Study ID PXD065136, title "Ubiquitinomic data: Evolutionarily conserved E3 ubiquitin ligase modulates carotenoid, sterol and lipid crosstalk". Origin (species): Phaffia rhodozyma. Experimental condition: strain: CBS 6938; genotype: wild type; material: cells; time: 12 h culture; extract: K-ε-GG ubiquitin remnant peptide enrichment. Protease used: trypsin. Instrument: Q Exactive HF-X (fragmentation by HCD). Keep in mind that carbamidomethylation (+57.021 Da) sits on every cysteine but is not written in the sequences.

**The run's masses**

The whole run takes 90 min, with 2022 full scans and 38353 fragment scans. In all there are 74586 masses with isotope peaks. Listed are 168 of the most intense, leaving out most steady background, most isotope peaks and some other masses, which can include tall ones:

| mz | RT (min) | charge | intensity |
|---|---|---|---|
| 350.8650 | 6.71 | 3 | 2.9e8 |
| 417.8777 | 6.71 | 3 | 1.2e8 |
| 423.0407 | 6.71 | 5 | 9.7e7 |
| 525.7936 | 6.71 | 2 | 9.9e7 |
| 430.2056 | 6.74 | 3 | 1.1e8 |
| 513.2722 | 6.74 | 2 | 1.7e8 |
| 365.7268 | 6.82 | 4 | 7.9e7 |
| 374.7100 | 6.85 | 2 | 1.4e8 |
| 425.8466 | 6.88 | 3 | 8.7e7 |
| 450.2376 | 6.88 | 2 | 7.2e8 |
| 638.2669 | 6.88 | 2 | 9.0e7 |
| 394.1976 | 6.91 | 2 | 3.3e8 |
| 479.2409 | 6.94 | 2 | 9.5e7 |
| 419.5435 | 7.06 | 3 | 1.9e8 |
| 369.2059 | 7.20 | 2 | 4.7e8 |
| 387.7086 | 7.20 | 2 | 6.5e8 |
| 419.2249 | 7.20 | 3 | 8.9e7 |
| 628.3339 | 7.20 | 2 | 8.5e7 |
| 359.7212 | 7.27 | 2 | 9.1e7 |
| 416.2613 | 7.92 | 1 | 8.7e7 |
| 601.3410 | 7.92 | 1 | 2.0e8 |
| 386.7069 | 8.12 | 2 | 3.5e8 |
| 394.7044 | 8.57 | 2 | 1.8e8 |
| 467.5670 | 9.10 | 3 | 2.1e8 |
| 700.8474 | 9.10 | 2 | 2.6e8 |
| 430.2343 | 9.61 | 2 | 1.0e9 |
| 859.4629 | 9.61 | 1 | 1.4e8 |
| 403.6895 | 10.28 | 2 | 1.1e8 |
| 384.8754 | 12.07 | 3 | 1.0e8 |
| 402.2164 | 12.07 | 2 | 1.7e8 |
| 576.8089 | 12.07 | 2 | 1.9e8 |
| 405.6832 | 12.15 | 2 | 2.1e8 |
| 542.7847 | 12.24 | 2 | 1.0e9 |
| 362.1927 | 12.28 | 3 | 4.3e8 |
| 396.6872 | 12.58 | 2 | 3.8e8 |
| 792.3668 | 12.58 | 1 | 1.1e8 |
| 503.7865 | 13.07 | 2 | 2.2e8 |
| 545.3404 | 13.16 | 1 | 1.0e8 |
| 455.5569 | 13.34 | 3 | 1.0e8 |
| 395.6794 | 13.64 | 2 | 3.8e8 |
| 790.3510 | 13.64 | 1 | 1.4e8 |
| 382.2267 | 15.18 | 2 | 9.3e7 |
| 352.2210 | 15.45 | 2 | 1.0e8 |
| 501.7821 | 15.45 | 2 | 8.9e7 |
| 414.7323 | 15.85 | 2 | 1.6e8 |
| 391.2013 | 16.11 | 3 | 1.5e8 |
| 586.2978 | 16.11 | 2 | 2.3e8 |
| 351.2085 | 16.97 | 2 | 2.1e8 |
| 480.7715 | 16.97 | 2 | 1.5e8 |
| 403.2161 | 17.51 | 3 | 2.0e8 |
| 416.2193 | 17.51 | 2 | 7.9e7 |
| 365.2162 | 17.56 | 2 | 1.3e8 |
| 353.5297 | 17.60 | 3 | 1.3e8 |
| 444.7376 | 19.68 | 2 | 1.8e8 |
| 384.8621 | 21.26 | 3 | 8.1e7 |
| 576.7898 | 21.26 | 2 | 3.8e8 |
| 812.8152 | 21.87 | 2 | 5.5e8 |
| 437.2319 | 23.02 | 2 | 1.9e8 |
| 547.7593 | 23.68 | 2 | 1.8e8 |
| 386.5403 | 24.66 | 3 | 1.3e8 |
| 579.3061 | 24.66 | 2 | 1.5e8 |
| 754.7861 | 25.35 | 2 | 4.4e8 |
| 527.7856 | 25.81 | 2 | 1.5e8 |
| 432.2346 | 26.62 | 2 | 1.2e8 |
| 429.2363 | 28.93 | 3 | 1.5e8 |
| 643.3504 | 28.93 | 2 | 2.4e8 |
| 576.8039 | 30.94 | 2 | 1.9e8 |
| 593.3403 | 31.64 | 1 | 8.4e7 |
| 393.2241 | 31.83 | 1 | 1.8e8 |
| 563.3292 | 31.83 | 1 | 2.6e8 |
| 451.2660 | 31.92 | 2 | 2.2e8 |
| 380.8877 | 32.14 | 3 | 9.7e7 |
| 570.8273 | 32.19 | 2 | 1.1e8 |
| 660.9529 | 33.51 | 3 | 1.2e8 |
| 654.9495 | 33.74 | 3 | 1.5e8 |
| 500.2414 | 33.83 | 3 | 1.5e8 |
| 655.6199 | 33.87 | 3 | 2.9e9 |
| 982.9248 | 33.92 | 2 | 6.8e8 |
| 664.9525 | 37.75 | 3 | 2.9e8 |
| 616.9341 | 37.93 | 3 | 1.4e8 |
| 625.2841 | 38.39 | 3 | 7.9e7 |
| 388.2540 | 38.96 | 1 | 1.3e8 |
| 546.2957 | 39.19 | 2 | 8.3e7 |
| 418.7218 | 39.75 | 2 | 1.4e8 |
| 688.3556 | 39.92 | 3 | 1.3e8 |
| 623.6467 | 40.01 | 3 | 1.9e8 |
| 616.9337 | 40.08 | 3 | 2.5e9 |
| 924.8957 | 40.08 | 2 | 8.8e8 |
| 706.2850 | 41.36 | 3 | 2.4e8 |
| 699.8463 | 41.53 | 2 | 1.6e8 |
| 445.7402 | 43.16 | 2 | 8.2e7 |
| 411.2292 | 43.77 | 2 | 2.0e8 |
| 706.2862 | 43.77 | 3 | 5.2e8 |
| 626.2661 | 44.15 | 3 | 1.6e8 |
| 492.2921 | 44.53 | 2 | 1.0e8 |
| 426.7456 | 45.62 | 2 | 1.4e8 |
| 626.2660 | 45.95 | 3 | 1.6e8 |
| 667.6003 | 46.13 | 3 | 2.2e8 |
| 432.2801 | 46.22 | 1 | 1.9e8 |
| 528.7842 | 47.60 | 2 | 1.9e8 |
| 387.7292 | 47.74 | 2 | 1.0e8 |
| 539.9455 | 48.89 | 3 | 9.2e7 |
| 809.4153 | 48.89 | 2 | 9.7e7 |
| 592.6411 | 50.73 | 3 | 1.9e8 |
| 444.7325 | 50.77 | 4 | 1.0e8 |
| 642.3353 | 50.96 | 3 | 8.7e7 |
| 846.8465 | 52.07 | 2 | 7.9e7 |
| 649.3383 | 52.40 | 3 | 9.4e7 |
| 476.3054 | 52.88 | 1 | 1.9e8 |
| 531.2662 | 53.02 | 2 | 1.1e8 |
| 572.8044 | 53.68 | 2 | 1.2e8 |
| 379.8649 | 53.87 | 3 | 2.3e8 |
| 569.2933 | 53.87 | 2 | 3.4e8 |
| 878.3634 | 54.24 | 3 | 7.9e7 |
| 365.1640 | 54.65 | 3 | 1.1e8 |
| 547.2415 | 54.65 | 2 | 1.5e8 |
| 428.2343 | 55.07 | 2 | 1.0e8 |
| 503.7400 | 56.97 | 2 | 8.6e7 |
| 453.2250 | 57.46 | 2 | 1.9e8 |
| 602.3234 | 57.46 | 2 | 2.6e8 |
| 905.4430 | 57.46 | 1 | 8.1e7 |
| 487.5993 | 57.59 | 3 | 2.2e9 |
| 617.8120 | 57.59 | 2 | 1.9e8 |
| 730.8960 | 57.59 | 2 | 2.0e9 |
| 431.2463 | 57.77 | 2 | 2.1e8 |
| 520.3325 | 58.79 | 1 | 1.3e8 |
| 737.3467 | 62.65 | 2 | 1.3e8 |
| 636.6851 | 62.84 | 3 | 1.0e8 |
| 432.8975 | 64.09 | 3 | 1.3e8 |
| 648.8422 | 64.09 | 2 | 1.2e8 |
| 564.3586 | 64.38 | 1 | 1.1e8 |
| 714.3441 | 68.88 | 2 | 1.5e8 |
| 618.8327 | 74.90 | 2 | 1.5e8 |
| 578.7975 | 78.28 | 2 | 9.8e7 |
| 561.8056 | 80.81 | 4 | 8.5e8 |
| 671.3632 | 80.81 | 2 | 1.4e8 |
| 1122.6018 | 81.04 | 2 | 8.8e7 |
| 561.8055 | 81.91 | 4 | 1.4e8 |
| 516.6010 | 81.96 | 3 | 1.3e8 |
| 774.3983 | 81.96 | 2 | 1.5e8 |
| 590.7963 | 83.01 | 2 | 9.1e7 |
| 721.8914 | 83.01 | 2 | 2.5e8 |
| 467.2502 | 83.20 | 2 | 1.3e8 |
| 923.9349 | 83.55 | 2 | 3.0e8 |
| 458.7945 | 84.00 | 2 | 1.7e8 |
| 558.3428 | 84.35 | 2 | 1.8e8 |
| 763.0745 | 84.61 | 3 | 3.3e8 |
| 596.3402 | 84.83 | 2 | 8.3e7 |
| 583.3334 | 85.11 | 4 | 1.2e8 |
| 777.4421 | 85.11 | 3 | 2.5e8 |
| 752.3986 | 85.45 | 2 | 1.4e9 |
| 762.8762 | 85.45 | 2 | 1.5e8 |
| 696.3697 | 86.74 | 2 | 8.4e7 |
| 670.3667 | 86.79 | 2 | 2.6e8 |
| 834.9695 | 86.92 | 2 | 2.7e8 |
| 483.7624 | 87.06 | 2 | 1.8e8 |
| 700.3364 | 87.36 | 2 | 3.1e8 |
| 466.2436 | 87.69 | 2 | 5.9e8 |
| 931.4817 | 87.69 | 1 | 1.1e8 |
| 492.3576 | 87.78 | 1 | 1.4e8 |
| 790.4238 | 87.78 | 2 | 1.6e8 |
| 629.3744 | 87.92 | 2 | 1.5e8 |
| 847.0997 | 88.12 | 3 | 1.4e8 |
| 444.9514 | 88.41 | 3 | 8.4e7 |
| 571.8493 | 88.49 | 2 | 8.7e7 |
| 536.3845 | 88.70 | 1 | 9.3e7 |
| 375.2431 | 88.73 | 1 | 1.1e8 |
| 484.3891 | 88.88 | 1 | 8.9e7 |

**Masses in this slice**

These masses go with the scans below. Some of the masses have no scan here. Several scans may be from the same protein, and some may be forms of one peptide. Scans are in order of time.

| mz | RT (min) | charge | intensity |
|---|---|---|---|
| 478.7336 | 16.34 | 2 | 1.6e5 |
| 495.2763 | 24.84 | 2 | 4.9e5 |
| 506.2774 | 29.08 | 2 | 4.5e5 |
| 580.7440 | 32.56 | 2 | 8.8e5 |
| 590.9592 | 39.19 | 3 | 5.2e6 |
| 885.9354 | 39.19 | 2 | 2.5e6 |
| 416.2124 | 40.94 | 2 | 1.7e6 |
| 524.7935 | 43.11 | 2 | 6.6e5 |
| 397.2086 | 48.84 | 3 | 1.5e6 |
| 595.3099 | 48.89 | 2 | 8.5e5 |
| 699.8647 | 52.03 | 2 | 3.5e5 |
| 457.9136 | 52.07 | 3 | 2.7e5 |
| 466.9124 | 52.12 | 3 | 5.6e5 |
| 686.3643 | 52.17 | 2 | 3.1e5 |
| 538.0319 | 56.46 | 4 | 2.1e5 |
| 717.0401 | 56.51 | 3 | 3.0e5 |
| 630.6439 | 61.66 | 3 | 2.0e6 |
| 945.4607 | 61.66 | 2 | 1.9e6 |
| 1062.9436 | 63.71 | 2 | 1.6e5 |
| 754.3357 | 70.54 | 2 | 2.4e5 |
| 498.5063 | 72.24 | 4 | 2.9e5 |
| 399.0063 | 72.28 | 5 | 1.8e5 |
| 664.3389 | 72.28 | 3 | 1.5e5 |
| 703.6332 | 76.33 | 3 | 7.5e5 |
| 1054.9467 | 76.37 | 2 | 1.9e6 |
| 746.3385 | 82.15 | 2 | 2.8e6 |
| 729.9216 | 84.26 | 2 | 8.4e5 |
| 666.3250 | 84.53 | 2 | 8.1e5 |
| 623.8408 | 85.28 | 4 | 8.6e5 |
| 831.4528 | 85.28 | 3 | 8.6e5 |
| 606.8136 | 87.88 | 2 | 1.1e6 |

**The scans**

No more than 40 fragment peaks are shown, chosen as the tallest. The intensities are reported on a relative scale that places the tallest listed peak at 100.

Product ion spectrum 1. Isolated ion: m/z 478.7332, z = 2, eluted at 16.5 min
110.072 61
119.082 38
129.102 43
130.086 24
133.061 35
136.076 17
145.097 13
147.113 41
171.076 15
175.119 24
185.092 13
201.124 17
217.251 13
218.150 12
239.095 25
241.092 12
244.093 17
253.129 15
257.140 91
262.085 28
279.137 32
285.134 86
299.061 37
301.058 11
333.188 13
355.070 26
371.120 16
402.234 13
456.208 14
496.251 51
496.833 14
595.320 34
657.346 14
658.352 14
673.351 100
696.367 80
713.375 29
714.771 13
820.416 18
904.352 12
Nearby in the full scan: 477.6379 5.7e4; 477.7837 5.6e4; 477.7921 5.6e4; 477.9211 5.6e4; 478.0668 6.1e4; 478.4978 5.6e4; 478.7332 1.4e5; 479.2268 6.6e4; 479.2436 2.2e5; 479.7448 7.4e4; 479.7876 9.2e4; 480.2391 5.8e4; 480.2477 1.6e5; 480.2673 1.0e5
Assignment: unidentified

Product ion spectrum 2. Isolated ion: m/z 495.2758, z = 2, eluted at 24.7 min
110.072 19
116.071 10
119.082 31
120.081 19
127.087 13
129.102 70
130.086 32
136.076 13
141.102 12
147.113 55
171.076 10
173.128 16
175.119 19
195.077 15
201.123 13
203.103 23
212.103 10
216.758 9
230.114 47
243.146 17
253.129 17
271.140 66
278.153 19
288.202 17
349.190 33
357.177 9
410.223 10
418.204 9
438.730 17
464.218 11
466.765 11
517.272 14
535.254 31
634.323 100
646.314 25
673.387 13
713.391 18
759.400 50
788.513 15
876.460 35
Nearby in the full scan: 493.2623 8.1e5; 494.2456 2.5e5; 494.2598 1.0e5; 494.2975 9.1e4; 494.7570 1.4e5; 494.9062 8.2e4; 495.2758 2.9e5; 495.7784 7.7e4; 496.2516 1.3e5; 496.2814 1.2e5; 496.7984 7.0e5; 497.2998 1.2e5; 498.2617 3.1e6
Assignment: IK[GG]VADAMK
Certainty: 0.99
From: Glutamate dehydrogenase (gdhA, C6EVR5, Phaffia rhodozyma)
Fragment ions: y1 at 147.113 | y2 at 278.153 | y3 at 349.190 | y4 at 464.218 | y5 at 535.254 | y6 at 634.323 | y7 at 876.460 | y7++ at 438.730 | y1-H2O at 129.102 | y1-NH3 at 130.086 | VADA internal at 357.177

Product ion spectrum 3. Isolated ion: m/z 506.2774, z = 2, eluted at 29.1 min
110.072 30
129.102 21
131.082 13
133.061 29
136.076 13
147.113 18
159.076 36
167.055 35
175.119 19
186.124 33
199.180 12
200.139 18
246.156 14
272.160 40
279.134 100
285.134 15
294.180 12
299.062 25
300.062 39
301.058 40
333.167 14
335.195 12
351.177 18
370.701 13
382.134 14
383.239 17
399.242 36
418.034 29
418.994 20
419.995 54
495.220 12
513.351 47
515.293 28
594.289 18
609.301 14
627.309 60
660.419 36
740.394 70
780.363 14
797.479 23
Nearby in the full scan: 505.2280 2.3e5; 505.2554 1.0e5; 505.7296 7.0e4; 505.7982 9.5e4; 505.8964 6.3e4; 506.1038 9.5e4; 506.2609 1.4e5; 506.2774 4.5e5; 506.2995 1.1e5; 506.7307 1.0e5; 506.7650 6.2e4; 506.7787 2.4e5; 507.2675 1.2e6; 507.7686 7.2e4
Assignment: TGLIEDHVK
Certainty: 0.99
From: Dipeptidyl peptidase 3 (A0A0F7SMM2, Phaffia rhodozyma)
Fragment ions: y1 at 147.113 | y3 at 383.239 | y5 at 627.309 | y6 at 740.394 | y6++ at 370.701 | b2 at 159.076 | b3 at 272.160 | y1-H2O at 129.102 | y5-H2O at 609.301 | a2 at 131.082 | EDH internal at 382.134 | IEDH internal at 495.220 | imm(H) at 110.072
Another precursor seems to contribute: NVHFPLRK (2+, m/z 505.80): b3 at 351.177 | y4 at 513.351 | y5 at 660.419 | y6 at 797.479

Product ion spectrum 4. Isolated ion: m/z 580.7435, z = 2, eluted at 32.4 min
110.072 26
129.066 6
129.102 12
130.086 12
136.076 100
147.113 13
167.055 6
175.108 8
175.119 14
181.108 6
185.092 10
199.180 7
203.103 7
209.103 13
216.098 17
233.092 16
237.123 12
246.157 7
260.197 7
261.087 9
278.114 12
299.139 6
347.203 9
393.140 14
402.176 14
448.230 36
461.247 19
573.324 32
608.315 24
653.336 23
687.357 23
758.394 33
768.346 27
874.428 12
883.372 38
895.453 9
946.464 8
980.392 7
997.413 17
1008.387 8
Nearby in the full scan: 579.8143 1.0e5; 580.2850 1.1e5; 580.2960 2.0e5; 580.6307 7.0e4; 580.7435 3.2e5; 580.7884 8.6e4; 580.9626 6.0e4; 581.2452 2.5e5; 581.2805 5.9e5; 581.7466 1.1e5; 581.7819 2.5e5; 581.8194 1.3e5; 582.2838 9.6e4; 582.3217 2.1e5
Assignment: YNDCFNTAR
Certainty: 0.99
From: Glutamate dehydrogenase (gdhA, C6EVR5, Phaffia rhodozyma)
Fragment ions: y1 at 175.119 | y2 at 246.157 | y3 at 347.203 | y4 at 461.247 | y5 at 608.315 | y6 at 768.346 | y7 at 883.372 | y8 at 997.413 | b2 at 278.114 | b3 at 393.140 | y8-NH3 at 980.392 | b2-NH3 at 261.087 | NT internal at 216.098 | imm(Y) at 136.076

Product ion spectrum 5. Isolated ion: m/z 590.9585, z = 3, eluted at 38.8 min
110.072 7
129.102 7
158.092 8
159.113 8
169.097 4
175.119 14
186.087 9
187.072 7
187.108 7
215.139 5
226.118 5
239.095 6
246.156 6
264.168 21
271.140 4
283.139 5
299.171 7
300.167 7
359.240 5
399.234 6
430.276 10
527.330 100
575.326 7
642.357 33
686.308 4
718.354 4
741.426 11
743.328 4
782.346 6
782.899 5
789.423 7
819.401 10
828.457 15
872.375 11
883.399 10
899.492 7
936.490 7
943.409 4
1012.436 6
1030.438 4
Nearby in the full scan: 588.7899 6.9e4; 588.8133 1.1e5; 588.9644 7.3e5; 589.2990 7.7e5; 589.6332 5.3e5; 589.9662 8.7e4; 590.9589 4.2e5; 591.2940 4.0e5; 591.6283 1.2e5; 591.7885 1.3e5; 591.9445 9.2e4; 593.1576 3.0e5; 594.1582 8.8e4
Assignment: GK[GG]VDGDGEASVDPAIAR
Certainty: 0.99
From: Duf895 domain membrane protein (A0A0F7SM46, Phaffia rhodozyma)
Fragment ions: y1 at 175.119 | y2 at 246.156 | y3 at 359.240 | y4 at 430.276 | y5 at 527.330 | y5++ at 264.168 | y6 at 642.357 | y7 at 741.426 | y8 at 828.457 | y9 at 899.492 | b2 at 300.167 | b3 at 399.234 | b6 at 686.308 | b7 at 743.328 | b8 at 872.375 | b9 at 943.409 | b10 at 1030.438 | y1-NH3 at 158.092 | b2-NH3 at 283.139 | b10-H2O at 1012.436 | SV-CO internal at 159.113 | PA internal at 169.097 | GE internal at 187.072 | SV internal at 187.108

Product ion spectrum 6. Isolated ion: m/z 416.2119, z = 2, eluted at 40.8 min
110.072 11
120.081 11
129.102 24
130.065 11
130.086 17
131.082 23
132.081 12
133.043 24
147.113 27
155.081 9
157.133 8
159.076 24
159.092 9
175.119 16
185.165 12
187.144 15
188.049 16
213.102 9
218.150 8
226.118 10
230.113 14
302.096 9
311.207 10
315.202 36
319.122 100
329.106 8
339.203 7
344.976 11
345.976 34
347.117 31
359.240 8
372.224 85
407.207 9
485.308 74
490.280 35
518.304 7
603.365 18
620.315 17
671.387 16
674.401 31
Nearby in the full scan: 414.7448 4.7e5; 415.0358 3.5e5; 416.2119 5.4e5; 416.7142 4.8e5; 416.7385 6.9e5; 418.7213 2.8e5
Assignment: CWLGPAK
Certainty: 0.99
From: Glutamate dehydrogenase (gdhA, C6EVR5, Phaffia rhodozyma)
Fragment ions: y1 at 147.113 | y2 at 218.150 | y3 at 315.202 | y4 at 372.224 | y5 at 485.308 | y6 at 671.387 | b2 at 347.117 | y1-H2O at 129.102 | y1-NH3 at 130.086 | b2-H2O at 329.106 | a1 at 133.043 | a2 at 319.122 | precursor-H2O++ at 407.207 | GP internal at 155.081 | GPA internal at 226.118 | LGPA internal at 339.203 | imm(W) at 159.092

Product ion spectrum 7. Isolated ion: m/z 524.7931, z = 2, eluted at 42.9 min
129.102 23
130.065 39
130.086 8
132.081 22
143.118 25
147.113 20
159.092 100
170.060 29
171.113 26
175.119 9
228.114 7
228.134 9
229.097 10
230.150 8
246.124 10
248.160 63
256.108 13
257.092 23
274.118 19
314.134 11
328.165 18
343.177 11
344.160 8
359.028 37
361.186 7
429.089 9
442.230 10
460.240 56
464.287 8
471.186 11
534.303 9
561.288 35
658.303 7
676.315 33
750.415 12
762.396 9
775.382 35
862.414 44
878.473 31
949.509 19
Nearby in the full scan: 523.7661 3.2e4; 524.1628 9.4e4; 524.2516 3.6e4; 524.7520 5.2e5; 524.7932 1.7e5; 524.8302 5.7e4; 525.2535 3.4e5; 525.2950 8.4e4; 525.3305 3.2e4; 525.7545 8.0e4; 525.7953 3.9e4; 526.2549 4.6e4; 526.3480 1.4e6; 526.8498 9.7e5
Assignment: VAGANTAGFIK
Certainty: 0.99
From: Glutamate dehydrogenase (gdhA, C6EVR5, Phaffia rhodozyma)
Fragment ions: y1 at 147.113 | y4 at 464.287 | y7 at 750.415 | y9 at 878.473 | y10 at 949.509 | b2 at 171.113 | b3 at 228.134 | y1-H2O at 129.102 | y1-NH3 at 130.086 | a2 at 143.118

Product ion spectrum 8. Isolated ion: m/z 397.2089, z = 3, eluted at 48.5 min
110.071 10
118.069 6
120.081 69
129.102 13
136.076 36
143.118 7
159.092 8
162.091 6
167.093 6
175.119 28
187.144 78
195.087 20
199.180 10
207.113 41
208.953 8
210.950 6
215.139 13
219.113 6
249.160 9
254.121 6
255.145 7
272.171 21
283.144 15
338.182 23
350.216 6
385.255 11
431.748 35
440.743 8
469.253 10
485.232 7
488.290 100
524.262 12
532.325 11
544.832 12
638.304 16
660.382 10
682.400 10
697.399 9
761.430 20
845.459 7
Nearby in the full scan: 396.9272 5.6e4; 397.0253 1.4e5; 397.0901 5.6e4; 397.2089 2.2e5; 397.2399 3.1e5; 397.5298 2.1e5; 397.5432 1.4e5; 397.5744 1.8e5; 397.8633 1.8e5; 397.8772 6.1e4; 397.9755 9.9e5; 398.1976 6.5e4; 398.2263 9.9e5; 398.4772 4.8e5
Assignment: SFGHTQFIPR
Certainty: 0.99
From: Dipeptidyl peptidase 3 (A0A0F7SMM2, Phaffia rhodozyma)
Fragment ions: y1 at 175.119 | y2 at 272.171 | y3 at 385.255 | y4 at 532.325 | y5 at 660.382 | y6 at 761.430 | y2-NH3 at 255.145 | y7-H2O++ at 440.743 | y8-H2O++ at 469.253 | a2 at 207.113 | imm(H) at 110.071 | imm(F) at 120.081

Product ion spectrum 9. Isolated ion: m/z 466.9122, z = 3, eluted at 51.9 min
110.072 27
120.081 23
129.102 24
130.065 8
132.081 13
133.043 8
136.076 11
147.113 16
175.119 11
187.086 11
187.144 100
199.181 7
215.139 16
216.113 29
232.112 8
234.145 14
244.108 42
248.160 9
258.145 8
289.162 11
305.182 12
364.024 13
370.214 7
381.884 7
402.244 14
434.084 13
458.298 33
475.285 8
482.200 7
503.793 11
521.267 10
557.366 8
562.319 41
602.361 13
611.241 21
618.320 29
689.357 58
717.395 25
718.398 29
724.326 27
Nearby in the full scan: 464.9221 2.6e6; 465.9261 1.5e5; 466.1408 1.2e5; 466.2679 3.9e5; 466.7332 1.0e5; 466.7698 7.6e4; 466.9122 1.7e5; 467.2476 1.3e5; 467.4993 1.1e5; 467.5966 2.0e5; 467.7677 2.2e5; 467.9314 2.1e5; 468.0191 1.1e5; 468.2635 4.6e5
Assignment: TDGHAELISGLASK
Certainty: 0.99
From: tRNA (adenine(58)-N(1))-methyltransferase catalytic subunit TRM61 (A0A0F7SKV5, Phaffia rhodozyma)
Fragment ions: y1 at 147.113 | y2 at 234.145 | y3 at 305.182 | y5 at 475.285 | y6 at 562.319 | b5 at 482.200 | b6 at 611.241 | b7 at 724.326 | y1-H2O at 129.102 | ISG internal at 258.145 | imm(H) at 110.072

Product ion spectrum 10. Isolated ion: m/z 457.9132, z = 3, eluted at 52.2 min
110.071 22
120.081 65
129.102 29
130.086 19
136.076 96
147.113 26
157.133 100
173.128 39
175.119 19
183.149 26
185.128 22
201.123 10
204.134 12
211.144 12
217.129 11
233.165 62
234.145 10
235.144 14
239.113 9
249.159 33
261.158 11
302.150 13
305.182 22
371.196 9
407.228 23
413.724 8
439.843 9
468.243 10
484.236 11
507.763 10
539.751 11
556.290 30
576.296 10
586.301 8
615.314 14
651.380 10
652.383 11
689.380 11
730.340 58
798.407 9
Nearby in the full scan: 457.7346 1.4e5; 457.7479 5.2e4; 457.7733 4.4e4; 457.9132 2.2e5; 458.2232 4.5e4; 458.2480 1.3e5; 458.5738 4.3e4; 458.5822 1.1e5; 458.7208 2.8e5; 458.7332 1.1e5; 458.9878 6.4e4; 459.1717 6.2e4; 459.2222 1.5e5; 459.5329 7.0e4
Assignment: FIPSTHIDNLSK
Certainty: 0.99
From: diacylglycerol cholinephosphotransferase (A0A0F7SLA2, Phaffia rhodozyma)
Fragment ions: y1 at 147.113 | y2 at 234.145 | y5 at 576.296 | y6 at 689.380 | y7++ at 413.724 | y9++ at 507.763 | y10++ at 556.290 | y10+++ at 371.196 | b2 at 261.158 | y1-H2O at 129.102 | y1-NH3 at 130.086 | a2 at 233.165 | imm(H) at 110.071 | imm(F) at 120.081

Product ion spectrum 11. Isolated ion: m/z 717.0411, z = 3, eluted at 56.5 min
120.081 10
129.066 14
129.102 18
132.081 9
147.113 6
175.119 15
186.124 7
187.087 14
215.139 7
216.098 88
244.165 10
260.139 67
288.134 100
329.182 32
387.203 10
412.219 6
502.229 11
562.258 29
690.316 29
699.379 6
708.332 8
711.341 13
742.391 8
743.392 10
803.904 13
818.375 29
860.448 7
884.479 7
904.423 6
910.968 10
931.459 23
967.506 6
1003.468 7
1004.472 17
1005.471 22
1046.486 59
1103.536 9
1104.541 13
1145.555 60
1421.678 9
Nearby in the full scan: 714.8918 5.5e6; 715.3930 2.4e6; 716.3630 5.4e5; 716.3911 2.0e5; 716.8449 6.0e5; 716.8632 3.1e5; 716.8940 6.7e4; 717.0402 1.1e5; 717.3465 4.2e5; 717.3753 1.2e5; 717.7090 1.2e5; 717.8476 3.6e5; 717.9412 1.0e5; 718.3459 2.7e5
Assignment: SQLTIGKPSSGHTSGYYLPR
Certainty: 0.90
From: Dipeptidyl peptidase 3 (A0A0F7SMM2, Phaffia rhodozyma)
Fragment ions: y1 at 175.119 | y13 at 1421.678 | y13++ at 711.341 | y15++ at 803.904 | y16++ at 860.448 | y17++ at 910.968 | y18++ at 967.506 | b2 at 216.098 | b3 at 329.182 | b4-H2O at 412.219
Another precursor seems to contribute: TWVDLQQGSQDR (2+, m/z 716.84): b2 at 288.134 | b3 at 387.203 | b4 at 502.229 | y5 at 562.258 | y6 at 690.316 | y7 at 818.375 | y8 at 931.459 | y9 at 1046.486 | y10 at 1145.555

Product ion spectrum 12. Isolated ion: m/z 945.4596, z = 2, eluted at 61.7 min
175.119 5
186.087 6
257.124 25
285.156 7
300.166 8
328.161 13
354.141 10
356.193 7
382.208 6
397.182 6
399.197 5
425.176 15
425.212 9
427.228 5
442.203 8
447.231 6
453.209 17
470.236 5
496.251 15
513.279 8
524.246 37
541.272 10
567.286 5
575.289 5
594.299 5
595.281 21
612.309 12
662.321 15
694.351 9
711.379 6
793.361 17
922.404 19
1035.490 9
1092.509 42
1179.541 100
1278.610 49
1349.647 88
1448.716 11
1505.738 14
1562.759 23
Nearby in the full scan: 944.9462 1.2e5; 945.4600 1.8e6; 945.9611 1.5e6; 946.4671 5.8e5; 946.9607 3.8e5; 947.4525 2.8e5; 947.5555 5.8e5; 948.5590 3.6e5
Assignment: AANAGGVAVSGLEMSQNSAR
Certainty: 0.99
From: Glutamate dehydrogenase (gdhA, C6EVR5, Phaffia rhodozyma)
Fragment ions: y1 at 175.119 | y4 at 447.231 | y5 at 575.289 | y6 at 662.321 | y7 at 793.361 | y8 at 922.404 | y9 at 1035.490 | y10 at 1092.509 | y11 at 1179.541 | y12 at 1278.610 | y13 at 1349.647 | y14 at 1448.716 | y15 at 1505.738 | y16 at 1562.759 | b3 at 257.124 | b4 at 328.161 | b6 at 442.203 | b7 at 541.272 | b8 at 612.309 | b9 at 711.379 | b6-NH3 at 425.176 | b7-NH3 at 524.246 | b8-H2O at 594.299 | b8-NH3 at 595.281 | b9-NH3 at 694.351 | a4 at 300.166 | a7 at 513.279 | AN internal at 186.087 | AGGV internal at 285.156

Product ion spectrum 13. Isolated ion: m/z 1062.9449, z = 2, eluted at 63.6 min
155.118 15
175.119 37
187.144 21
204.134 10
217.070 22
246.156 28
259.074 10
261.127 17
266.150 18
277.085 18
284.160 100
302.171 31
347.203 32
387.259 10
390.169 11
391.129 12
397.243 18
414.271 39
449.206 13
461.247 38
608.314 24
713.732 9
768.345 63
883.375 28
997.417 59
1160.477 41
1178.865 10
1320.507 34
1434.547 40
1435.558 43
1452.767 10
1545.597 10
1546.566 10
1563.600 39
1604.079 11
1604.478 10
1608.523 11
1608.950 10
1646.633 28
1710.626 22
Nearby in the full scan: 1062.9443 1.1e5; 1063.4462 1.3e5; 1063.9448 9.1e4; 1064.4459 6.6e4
Relative to scan 4, the neutral mass is about 964.40 Da heavier. The peaks in common include scan 4's y1, y2, y3, y4, y5, y6, y7 and y8.
Assignment: LSTIM[Oxidation]ENCYNDCFNTAR
Certainty: 0.99
From: Glutamate dehydrogenase (gdhA, C6EVR5, Phaffia rhodozyma)
Fragment ions: y1 at 175.119 | y2 at 246.156 | y3 at 347.203 | y4 at 461.247 | y5 at 608.314 | y6 at 768.345 | y7 at 883.375 | y8 at 997.417 | y9 at 1160.477 | y10 at 1320.507 | y11 at 1434.547 | y12 at 1563.600 | y13 at 1710.626 | b3 at 302.171 | y12-NH3 at 1546.566 | b3-H2O at 284.160 | b4-H2O at 397.243 | b13-H2O at 1646.633 | M[Oxidation]E-H2O internal at 259.074 | IM[Oxidation] internal at 261.127 | M[Oxidation]E internal at 277.085 | IM[Oxidation]E internal at 390.169 | M[Oxidation]EN internal at 391.129 | STIM[Oxidation] internal at 449.206 | y11 13C at 1435.558

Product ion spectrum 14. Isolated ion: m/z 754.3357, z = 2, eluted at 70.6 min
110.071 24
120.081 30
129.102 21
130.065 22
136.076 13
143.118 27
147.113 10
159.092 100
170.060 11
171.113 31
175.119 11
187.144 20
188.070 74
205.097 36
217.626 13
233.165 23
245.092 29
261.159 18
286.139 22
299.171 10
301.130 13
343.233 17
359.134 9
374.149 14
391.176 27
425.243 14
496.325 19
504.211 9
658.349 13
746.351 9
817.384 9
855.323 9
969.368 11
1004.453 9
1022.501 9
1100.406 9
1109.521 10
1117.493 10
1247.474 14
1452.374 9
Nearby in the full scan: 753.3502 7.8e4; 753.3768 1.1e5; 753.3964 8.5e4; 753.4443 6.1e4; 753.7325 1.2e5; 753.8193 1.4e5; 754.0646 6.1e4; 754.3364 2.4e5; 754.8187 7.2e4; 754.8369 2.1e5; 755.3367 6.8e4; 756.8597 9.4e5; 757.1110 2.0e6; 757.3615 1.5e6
Assignment: VADAM[Oxidation]K[GG]AQGDWW
Certainty: 0.99
From: Glutamate dehydrogenase (gdhA, C6EVR5, Phaffia rhodozyma)
Fragment ions: y1 at 205.097 | y2 at 391.176 | y7 at 1004.453 | b2 at 171.113 | b3 at 286.139 | b5 at 504.211 | b6 at 746.351 | b7 at 817.384 | b10 at 1117.493 | a2 at 143.118 | GDW internal at 359.134 | imm(W) at 159.092

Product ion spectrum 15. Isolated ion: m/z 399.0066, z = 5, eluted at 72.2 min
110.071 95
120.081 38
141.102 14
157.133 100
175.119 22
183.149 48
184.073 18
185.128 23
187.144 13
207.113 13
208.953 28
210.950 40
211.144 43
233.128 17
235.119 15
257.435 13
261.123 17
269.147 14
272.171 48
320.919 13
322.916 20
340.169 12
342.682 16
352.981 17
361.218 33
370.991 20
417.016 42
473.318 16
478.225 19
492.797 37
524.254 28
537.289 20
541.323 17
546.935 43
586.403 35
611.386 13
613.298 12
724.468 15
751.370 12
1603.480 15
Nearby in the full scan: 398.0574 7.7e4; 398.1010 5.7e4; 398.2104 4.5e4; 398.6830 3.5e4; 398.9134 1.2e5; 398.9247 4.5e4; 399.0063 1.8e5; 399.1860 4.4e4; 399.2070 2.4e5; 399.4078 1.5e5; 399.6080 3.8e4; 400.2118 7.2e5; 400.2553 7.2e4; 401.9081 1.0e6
Assignment: AIAPHGFLHSFEFHQPR
Certainty: 0.99
From: tRNA (adenine(58)-N(1))-methyltransferase catalytic subunit TRM61 (A0A0F7SKV5, Phaffia rhodozyma)
Fragment ions: y1 at 175.119 | y2 at 272.171 | y4 at 537.289 | y4++ at 269.147 | y5++ at 342.682 | y8++ at 524.254 | y12++ at 751.370 | y13+++ at 546.935 | b2 at 185.128 | a2 at 157.133 | PH internal at 235.119 | imm(H) at 110.071 | imm(F) at 120.081

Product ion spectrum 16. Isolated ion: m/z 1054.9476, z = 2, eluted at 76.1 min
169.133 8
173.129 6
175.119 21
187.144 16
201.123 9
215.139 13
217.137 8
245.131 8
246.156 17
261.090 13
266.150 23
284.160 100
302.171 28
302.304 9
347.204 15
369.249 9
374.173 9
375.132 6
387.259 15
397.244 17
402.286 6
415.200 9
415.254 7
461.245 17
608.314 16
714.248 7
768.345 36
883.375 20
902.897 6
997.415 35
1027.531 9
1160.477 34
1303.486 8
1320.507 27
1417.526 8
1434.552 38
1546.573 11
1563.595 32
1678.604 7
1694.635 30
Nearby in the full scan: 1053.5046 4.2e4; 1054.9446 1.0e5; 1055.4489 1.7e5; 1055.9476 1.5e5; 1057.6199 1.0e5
Compared with scan 13, the neutral mass is about 15.99 Da lighter. Shared peaks include scan 13's y5, y6, y7, y8, y9, y10, y11 and y12. Shifted by that mass: scan 13's y13 to 1694.635.
Assignment: LSTIMENCYNDCFNTAR
Certainty: 0.99
From: Glutamate dehydrogenase (gdhA, C6EVR5, Phaffia rhodozyma)
Fragment ions: y1 at 175.119 | y2 at 246.156 | y3 at 347.204 | y4 at 461.245 | y5 at 608.314 | y6 at 768.345 | y7 at 883.375 | y8 at 997.415 | y9 at 1160.477 | y10 at 1320.507 | y11 at 1434.552 | y12 at 1563.595 | y13 at 1694.635 | b2 at 201.123 | b3 at 302.171 | b4 at 415.254 | y10-NH3 at 1303.486 | y11-NH3 at 1417.526 | y12-NH3 at 1546.573 | b3-H2O at 284.160 | b4-H2O at 397.244 | a2 at 173.129 | a4 at 387.259 | TI-CO internal at 187.144 | TI internal at 215.139 | IM-CO internal at 217.137 | IM internal at 245.131 | ME internal at 261.090 | IME internal at 374.173 | MEN internal at 375.132

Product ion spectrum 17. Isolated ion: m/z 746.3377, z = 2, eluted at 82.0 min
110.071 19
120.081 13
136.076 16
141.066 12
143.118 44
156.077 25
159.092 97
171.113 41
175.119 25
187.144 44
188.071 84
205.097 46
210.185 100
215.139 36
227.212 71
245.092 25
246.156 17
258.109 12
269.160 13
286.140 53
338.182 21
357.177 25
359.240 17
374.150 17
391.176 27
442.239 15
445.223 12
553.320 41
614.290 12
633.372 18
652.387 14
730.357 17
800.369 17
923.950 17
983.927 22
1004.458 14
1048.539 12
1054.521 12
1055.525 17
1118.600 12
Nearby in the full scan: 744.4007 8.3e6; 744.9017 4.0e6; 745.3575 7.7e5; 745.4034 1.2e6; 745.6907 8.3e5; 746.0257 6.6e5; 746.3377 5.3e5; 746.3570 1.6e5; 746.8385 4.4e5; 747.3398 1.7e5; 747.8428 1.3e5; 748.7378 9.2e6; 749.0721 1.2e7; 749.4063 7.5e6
Relative to scan 14, this peptide measures about 16.00 Da lighter. Shared peaks include scan 14's b2, b3, y1, y2 and y7. Moved by the same mass: that scan's b6 to 730.357.
Assignment: VADAMK[GG]AQGDWW
Certainty: 0.99
From: Glutamate dehydrogenase (gdhA, C6EVR5, Phaffia rhodozyma)
Fragment ions: y1 at 205.097 | y2 at 391.176 | y7 at 1004.458 | b2 at 171.113 | b3 at 286.140 | b4 at 357.177 | b6 at 730.357 | a2 at 143.118 | ADA internal at 258.109 | K[GG]AQ internal at 442.239 | AMK[GG] internal at 445.223 | imm(W) at 159.092

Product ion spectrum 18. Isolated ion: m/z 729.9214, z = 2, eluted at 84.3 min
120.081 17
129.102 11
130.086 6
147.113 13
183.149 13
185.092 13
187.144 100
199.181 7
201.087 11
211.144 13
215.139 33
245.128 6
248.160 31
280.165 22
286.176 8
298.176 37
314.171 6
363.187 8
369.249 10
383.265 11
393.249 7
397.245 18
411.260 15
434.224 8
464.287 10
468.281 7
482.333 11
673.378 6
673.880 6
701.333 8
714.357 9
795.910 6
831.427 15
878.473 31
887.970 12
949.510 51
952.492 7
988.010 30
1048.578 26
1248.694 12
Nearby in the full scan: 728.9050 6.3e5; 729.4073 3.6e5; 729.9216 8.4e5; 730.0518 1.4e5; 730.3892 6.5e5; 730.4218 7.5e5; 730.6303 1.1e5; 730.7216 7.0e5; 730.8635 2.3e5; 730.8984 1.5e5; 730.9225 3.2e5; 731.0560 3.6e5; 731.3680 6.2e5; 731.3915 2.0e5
Relative to scan 7, the neutral mass is about 410.26 Da heavier. Shared peaks include that scan's y1, y4, y9 and y10.
Assignment: LPSLVAGANTAGFIK
Certainty: 0.99
From: Glutamate dehydrogenase (gdhA, C6EVR5, Phaffia rhodozyma)
Fragment ions: y1 at 147.113 | y4 at 464.287 | y9 at 878.473 | y10 at 949.510 | y11 at 1048.578 | y13 at 1248.694 | y14++ at 673.378 | b2 at 211.144 | b3 at 298.176 | b4 at 411.260 | y1-H2O at 129.102 | y1-NH3 at 130.086 | b3-H2O at 280.165 | b4-H2O at 393.249 | a2 at 183.149 | a4 at 383.265 | PS internal at 185.092 | PSLV internal at 397.245 | PSLVA internal at 468.281 | imm(F) at 120.081 | y14++ 13C at 673.880

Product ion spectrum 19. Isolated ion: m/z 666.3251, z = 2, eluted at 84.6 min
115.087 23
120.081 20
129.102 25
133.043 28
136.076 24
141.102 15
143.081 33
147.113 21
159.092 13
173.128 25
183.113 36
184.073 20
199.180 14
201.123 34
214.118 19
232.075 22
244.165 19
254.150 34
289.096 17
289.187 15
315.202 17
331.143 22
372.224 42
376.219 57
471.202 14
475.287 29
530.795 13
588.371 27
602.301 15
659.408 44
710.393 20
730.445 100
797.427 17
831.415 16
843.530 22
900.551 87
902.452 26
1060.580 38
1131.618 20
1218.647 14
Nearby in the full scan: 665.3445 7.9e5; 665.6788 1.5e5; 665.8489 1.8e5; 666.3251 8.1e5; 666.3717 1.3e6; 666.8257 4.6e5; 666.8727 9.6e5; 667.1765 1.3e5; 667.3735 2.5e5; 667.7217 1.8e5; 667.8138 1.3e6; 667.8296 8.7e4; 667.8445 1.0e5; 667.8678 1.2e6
Compared with scan 6, the neutral mass is about 500.23 Da heavier. The peaks in common include that scan's y1, y3 and y4.
Assignment: [Carbamyl]-VASEACWLGPAK
Certainty: 0.85
Next best: something unlisted (0.15)
From: Glutamate dehydrogenase (gdhA, C6EVR5, Phaffia rhodozyma)
Fragment ions: y1 at 147.113 | y3 at 315.202 | y4 at 372.224 | y7 at 831.415 | y8 at 902.452 | b1 at 143.081 | b2 at 214.118 | y1-H2O at 129.102 | y2-NH3 at 201.123 | a1 at 115.087 | imm(C(cam)) at 133.043 | imm(W) at 159.092

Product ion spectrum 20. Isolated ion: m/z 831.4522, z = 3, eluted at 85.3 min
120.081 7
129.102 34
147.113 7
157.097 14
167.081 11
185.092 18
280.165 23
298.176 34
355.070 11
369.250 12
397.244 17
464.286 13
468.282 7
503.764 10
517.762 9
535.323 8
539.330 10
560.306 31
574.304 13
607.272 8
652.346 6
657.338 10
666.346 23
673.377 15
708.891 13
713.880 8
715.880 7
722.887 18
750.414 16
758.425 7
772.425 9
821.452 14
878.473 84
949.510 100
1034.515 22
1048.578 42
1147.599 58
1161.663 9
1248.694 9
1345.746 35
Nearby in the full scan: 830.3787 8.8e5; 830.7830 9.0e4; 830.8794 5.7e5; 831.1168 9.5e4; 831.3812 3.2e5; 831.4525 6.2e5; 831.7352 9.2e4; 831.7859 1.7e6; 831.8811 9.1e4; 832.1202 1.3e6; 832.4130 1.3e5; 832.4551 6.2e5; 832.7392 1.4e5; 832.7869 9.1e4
Against scan 18, the neutral mass is about 1033.51 Da heavier. The peaks in common include that scan's y1, y4, y9, y10, y11, y13 and y14++.
Assignment: KYAEDKDALLPSLVAGANTAGFIK
Certainty: 0.99
From: Glutamate dehydrogenase (gdhA, C6EVR5, Phaffia rhodozyma)
Fragment ions: y1 at 147.113 | y4 at 464.286 | y5 at 535.323 | y7 at 750.414 | y8 at 821.452 | y9 at 878.473 | y10 at 949.510 | y11 at 1048.578 | y12 at 1161.663 | y13 at 1248.694 | y14 at 1345.746 | y14++ at 673.377 | b5 at 607.272 | b9 at 1034.515 | b9++ at 517.762 | b10 at 1147.599 | b10++ at 574.304 | b12++ at 666.346 | b13++ at 722.887 | b14++ at 772.425 | y1-H2O at 129.102 | b12-H2O++ at 657.338 | b13-H2O++ at 713.880 | PS-CO internal at 157.097 | PS-H2O internal at 167.081 | PS internal at 185.092 | LPS-H2O internal at 280.165 | LPS internal at 298.176 | PSLV internal at 397.244 | PSLVA internal at 468.282 | imm(F) at 120.081

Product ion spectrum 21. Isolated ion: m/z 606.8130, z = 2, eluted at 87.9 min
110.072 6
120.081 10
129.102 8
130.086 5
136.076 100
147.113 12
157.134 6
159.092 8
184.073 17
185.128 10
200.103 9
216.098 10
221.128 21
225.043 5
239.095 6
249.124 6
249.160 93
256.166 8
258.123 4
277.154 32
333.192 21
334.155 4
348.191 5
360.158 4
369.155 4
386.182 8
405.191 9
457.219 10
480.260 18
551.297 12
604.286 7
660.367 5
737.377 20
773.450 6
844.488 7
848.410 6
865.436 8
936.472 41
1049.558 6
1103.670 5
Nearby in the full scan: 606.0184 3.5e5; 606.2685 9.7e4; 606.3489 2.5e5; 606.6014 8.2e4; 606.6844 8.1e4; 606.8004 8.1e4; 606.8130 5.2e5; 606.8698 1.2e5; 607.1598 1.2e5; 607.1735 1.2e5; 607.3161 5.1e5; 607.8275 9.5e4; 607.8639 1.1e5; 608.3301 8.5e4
Assignment: YLAQWAFWK
Certainty: 0.99
From: Duf895 domain membrane protein (A0A0F7SM46, Phaffia rhodozyma)
Fragment ions: y1 at 147.113 | y2 at 333.192 | y3 at 480.260 | y4 at 551.297 | y5 at 737.377 | y6 at 865.436 | y7 at 936.472 | y8 at 1049.558 | b2 at 277.154 | b3 at 348.191 | y1-H2O at 129.102 | y1-NH3 at 130.086 | y6-NH3 at 848.410 | a2 at 249.160 | LA-CO internal at 157.134 | LA internal at 185.128 | AQ internal at 200.103 | WA internal at 258.123 | FW internal at 334.155 | AQW internal at 386.182 | WAF internal at 405.191 | AQWA internal at 457.219 | imm(F) at 120.081 | imm(Y) at 136.076 | imm(W) at 159.092

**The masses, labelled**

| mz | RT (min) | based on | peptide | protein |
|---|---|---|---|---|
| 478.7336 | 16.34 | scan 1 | no label | - |
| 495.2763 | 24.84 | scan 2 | IK[GG]VADAMK | gdhA |
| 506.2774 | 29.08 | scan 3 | TGLIEDHVK | Dipeptidyl peptidase 3 (A0A0F7SMM2) |
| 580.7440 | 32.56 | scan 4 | YNDCFNTAR | gdhA |
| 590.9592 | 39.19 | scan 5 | GK[GG]VDGDGEASVDPAIAR | Duf895 domain membrane protein (A0A0F7SM46) |
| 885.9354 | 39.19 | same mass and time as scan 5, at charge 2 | GK[GG]VDGDGEASVDPAIAR | Duf895 domain membrane protein (A0A0F7SM46) |
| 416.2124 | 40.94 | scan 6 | CWLGPAK | gdhA |
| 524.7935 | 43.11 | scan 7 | VAGANTAGFIK | gdhA |
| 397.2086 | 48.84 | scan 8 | SFGHTQFIPR | Dipeptidyl peptidase 3 (A0A0F7SMM2) |
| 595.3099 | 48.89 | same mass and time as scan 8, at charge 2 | SFGHTQFIPR | Dipeptidyl peptidase 3 (A0A0F7SMM2) |
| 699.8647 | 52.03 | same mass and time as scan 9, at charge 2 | TDGHAELISGLASK | tRNA (adenine(58)-N(1))-methyltransferase catalytic subunit TRM61 (A0A0F7SKV5) |
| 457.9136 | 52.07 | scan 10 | FIPSTHIDNLSK | diacylglycerol cholinephosphotransferase (A0A0F7SLA2) |
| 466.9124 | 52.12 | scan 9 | TDGHAELISGLASK | tRNA (adenine(58)-N(1))-methyltransferase catalytic subunit TRM61 (A0A0F7SKV5) |
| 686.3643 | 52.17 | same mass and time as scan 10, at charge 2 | FIPSTHIDNLSK | diacylglycerol cholinephosphotransferase (A0A0F7SLA2) |
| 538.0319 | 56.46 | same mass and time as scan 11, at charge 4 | SQLTIGKPSSGHTSGYYLPR | Dipeptidyl peptidase 3 (A0A0F7SMM2) |
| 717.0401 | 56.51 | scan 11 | SQLTIGKPSSGHTSGYYLPR | Dipeptidyl peptidase 3 (A0A0F7SMM2) |
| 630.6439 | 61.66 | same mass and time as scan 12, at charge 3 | AANAGGVAVSGLEMSQNSAR | gdhA |
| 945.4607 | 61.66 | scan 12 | AANAGGVAVSGLEMSQNSAR | gdhA |
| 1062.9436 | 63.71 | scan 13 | LSTIM[Oxidation]ENCYNDCFNTAR | gdhA |
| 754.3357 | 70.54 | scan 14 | VADAM[Oxidation]K[GG]AQGDWW | gdhA |
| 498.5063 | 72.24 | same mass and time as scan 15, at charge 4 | AIAPHGFLHSFEFHQPR | tRNA (adenine(58)-N(1))-methyltransferase catalytic subunit TRM61 (A0A0F7SKV5) |
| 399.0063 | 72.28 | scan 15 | AIAPHGFLHSFEFHQPR | tRNA (adenine(58)-N(1))-methyltransferase catalytic subunit TRM61 (A0A0F7SKV5) |
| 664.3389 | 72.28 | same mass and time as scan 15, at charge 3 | AIAPHGFLHSFEFHQPR | tRNA (adenine(58)-N(1))-methyltransferase catalytic subunit TRM61 (A0A0F7SKV5) |
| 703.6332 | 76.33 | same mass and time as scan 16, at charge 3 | LSTIMENCYNDCFNTAR | gdhA |
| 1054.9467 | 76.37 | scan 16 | LSTIMENCYNDCFNTAR | gdhA |
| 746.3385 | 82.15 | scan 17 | VADAMK[GG]AQGDWW | gdhA |
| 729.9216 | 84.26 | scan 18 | LPSLVAGANTAGFIK | gdhA |
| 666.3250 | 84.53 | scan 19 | [Carbamyl]-VASEACWLGPAK | gdhA |
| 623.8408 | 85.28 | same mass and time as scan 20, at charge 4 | KYAEDKDALLPSLVAGANTAGFIK | gdhA |
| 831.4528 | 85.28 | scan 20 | KYAEDKDALLPSLVAGANTAGFIK | gdhA |
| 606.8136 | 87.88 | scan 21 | YLAQWAFWK | Duf895 domain membrane protein (A0A0F7SM46) |

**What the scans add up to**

- Scans 2, 4, 6, 7, 12, 13, 14, 16, 17, 18, 19 and 20: 10 peptides of Glutamate dehydrogenase (gdhA, C6EVR5, Phaffia rhodozyma). These scans cover residues 360-391 and 403-455 of its 455 residues.
- Scans 3, 8 and 11: 3 peptides of Dipeptidyl peptidase 3 (A0A0F7SMM2, Phaffia rhodozyma). These scans cover residues 125-134, 170-189 and 287-295 of its 699 residues.
- Scans 5 and 21: 2 peptides of Duf895 domain membrane protein (A0A0F7SM46, Phaffia rhodozyma). These scans cover residues 158-166 and 458-474 of its 475 residues.
- Scans 9 and 15: 2 peptides of tRNA (adenine(58)-N(1))-methyltransferase catalytic subunit TRM61 (A0A0F7SKV5, Phaffia rhodozyma). These scans cover residues 165-181 and 476-489 of its 495 residues.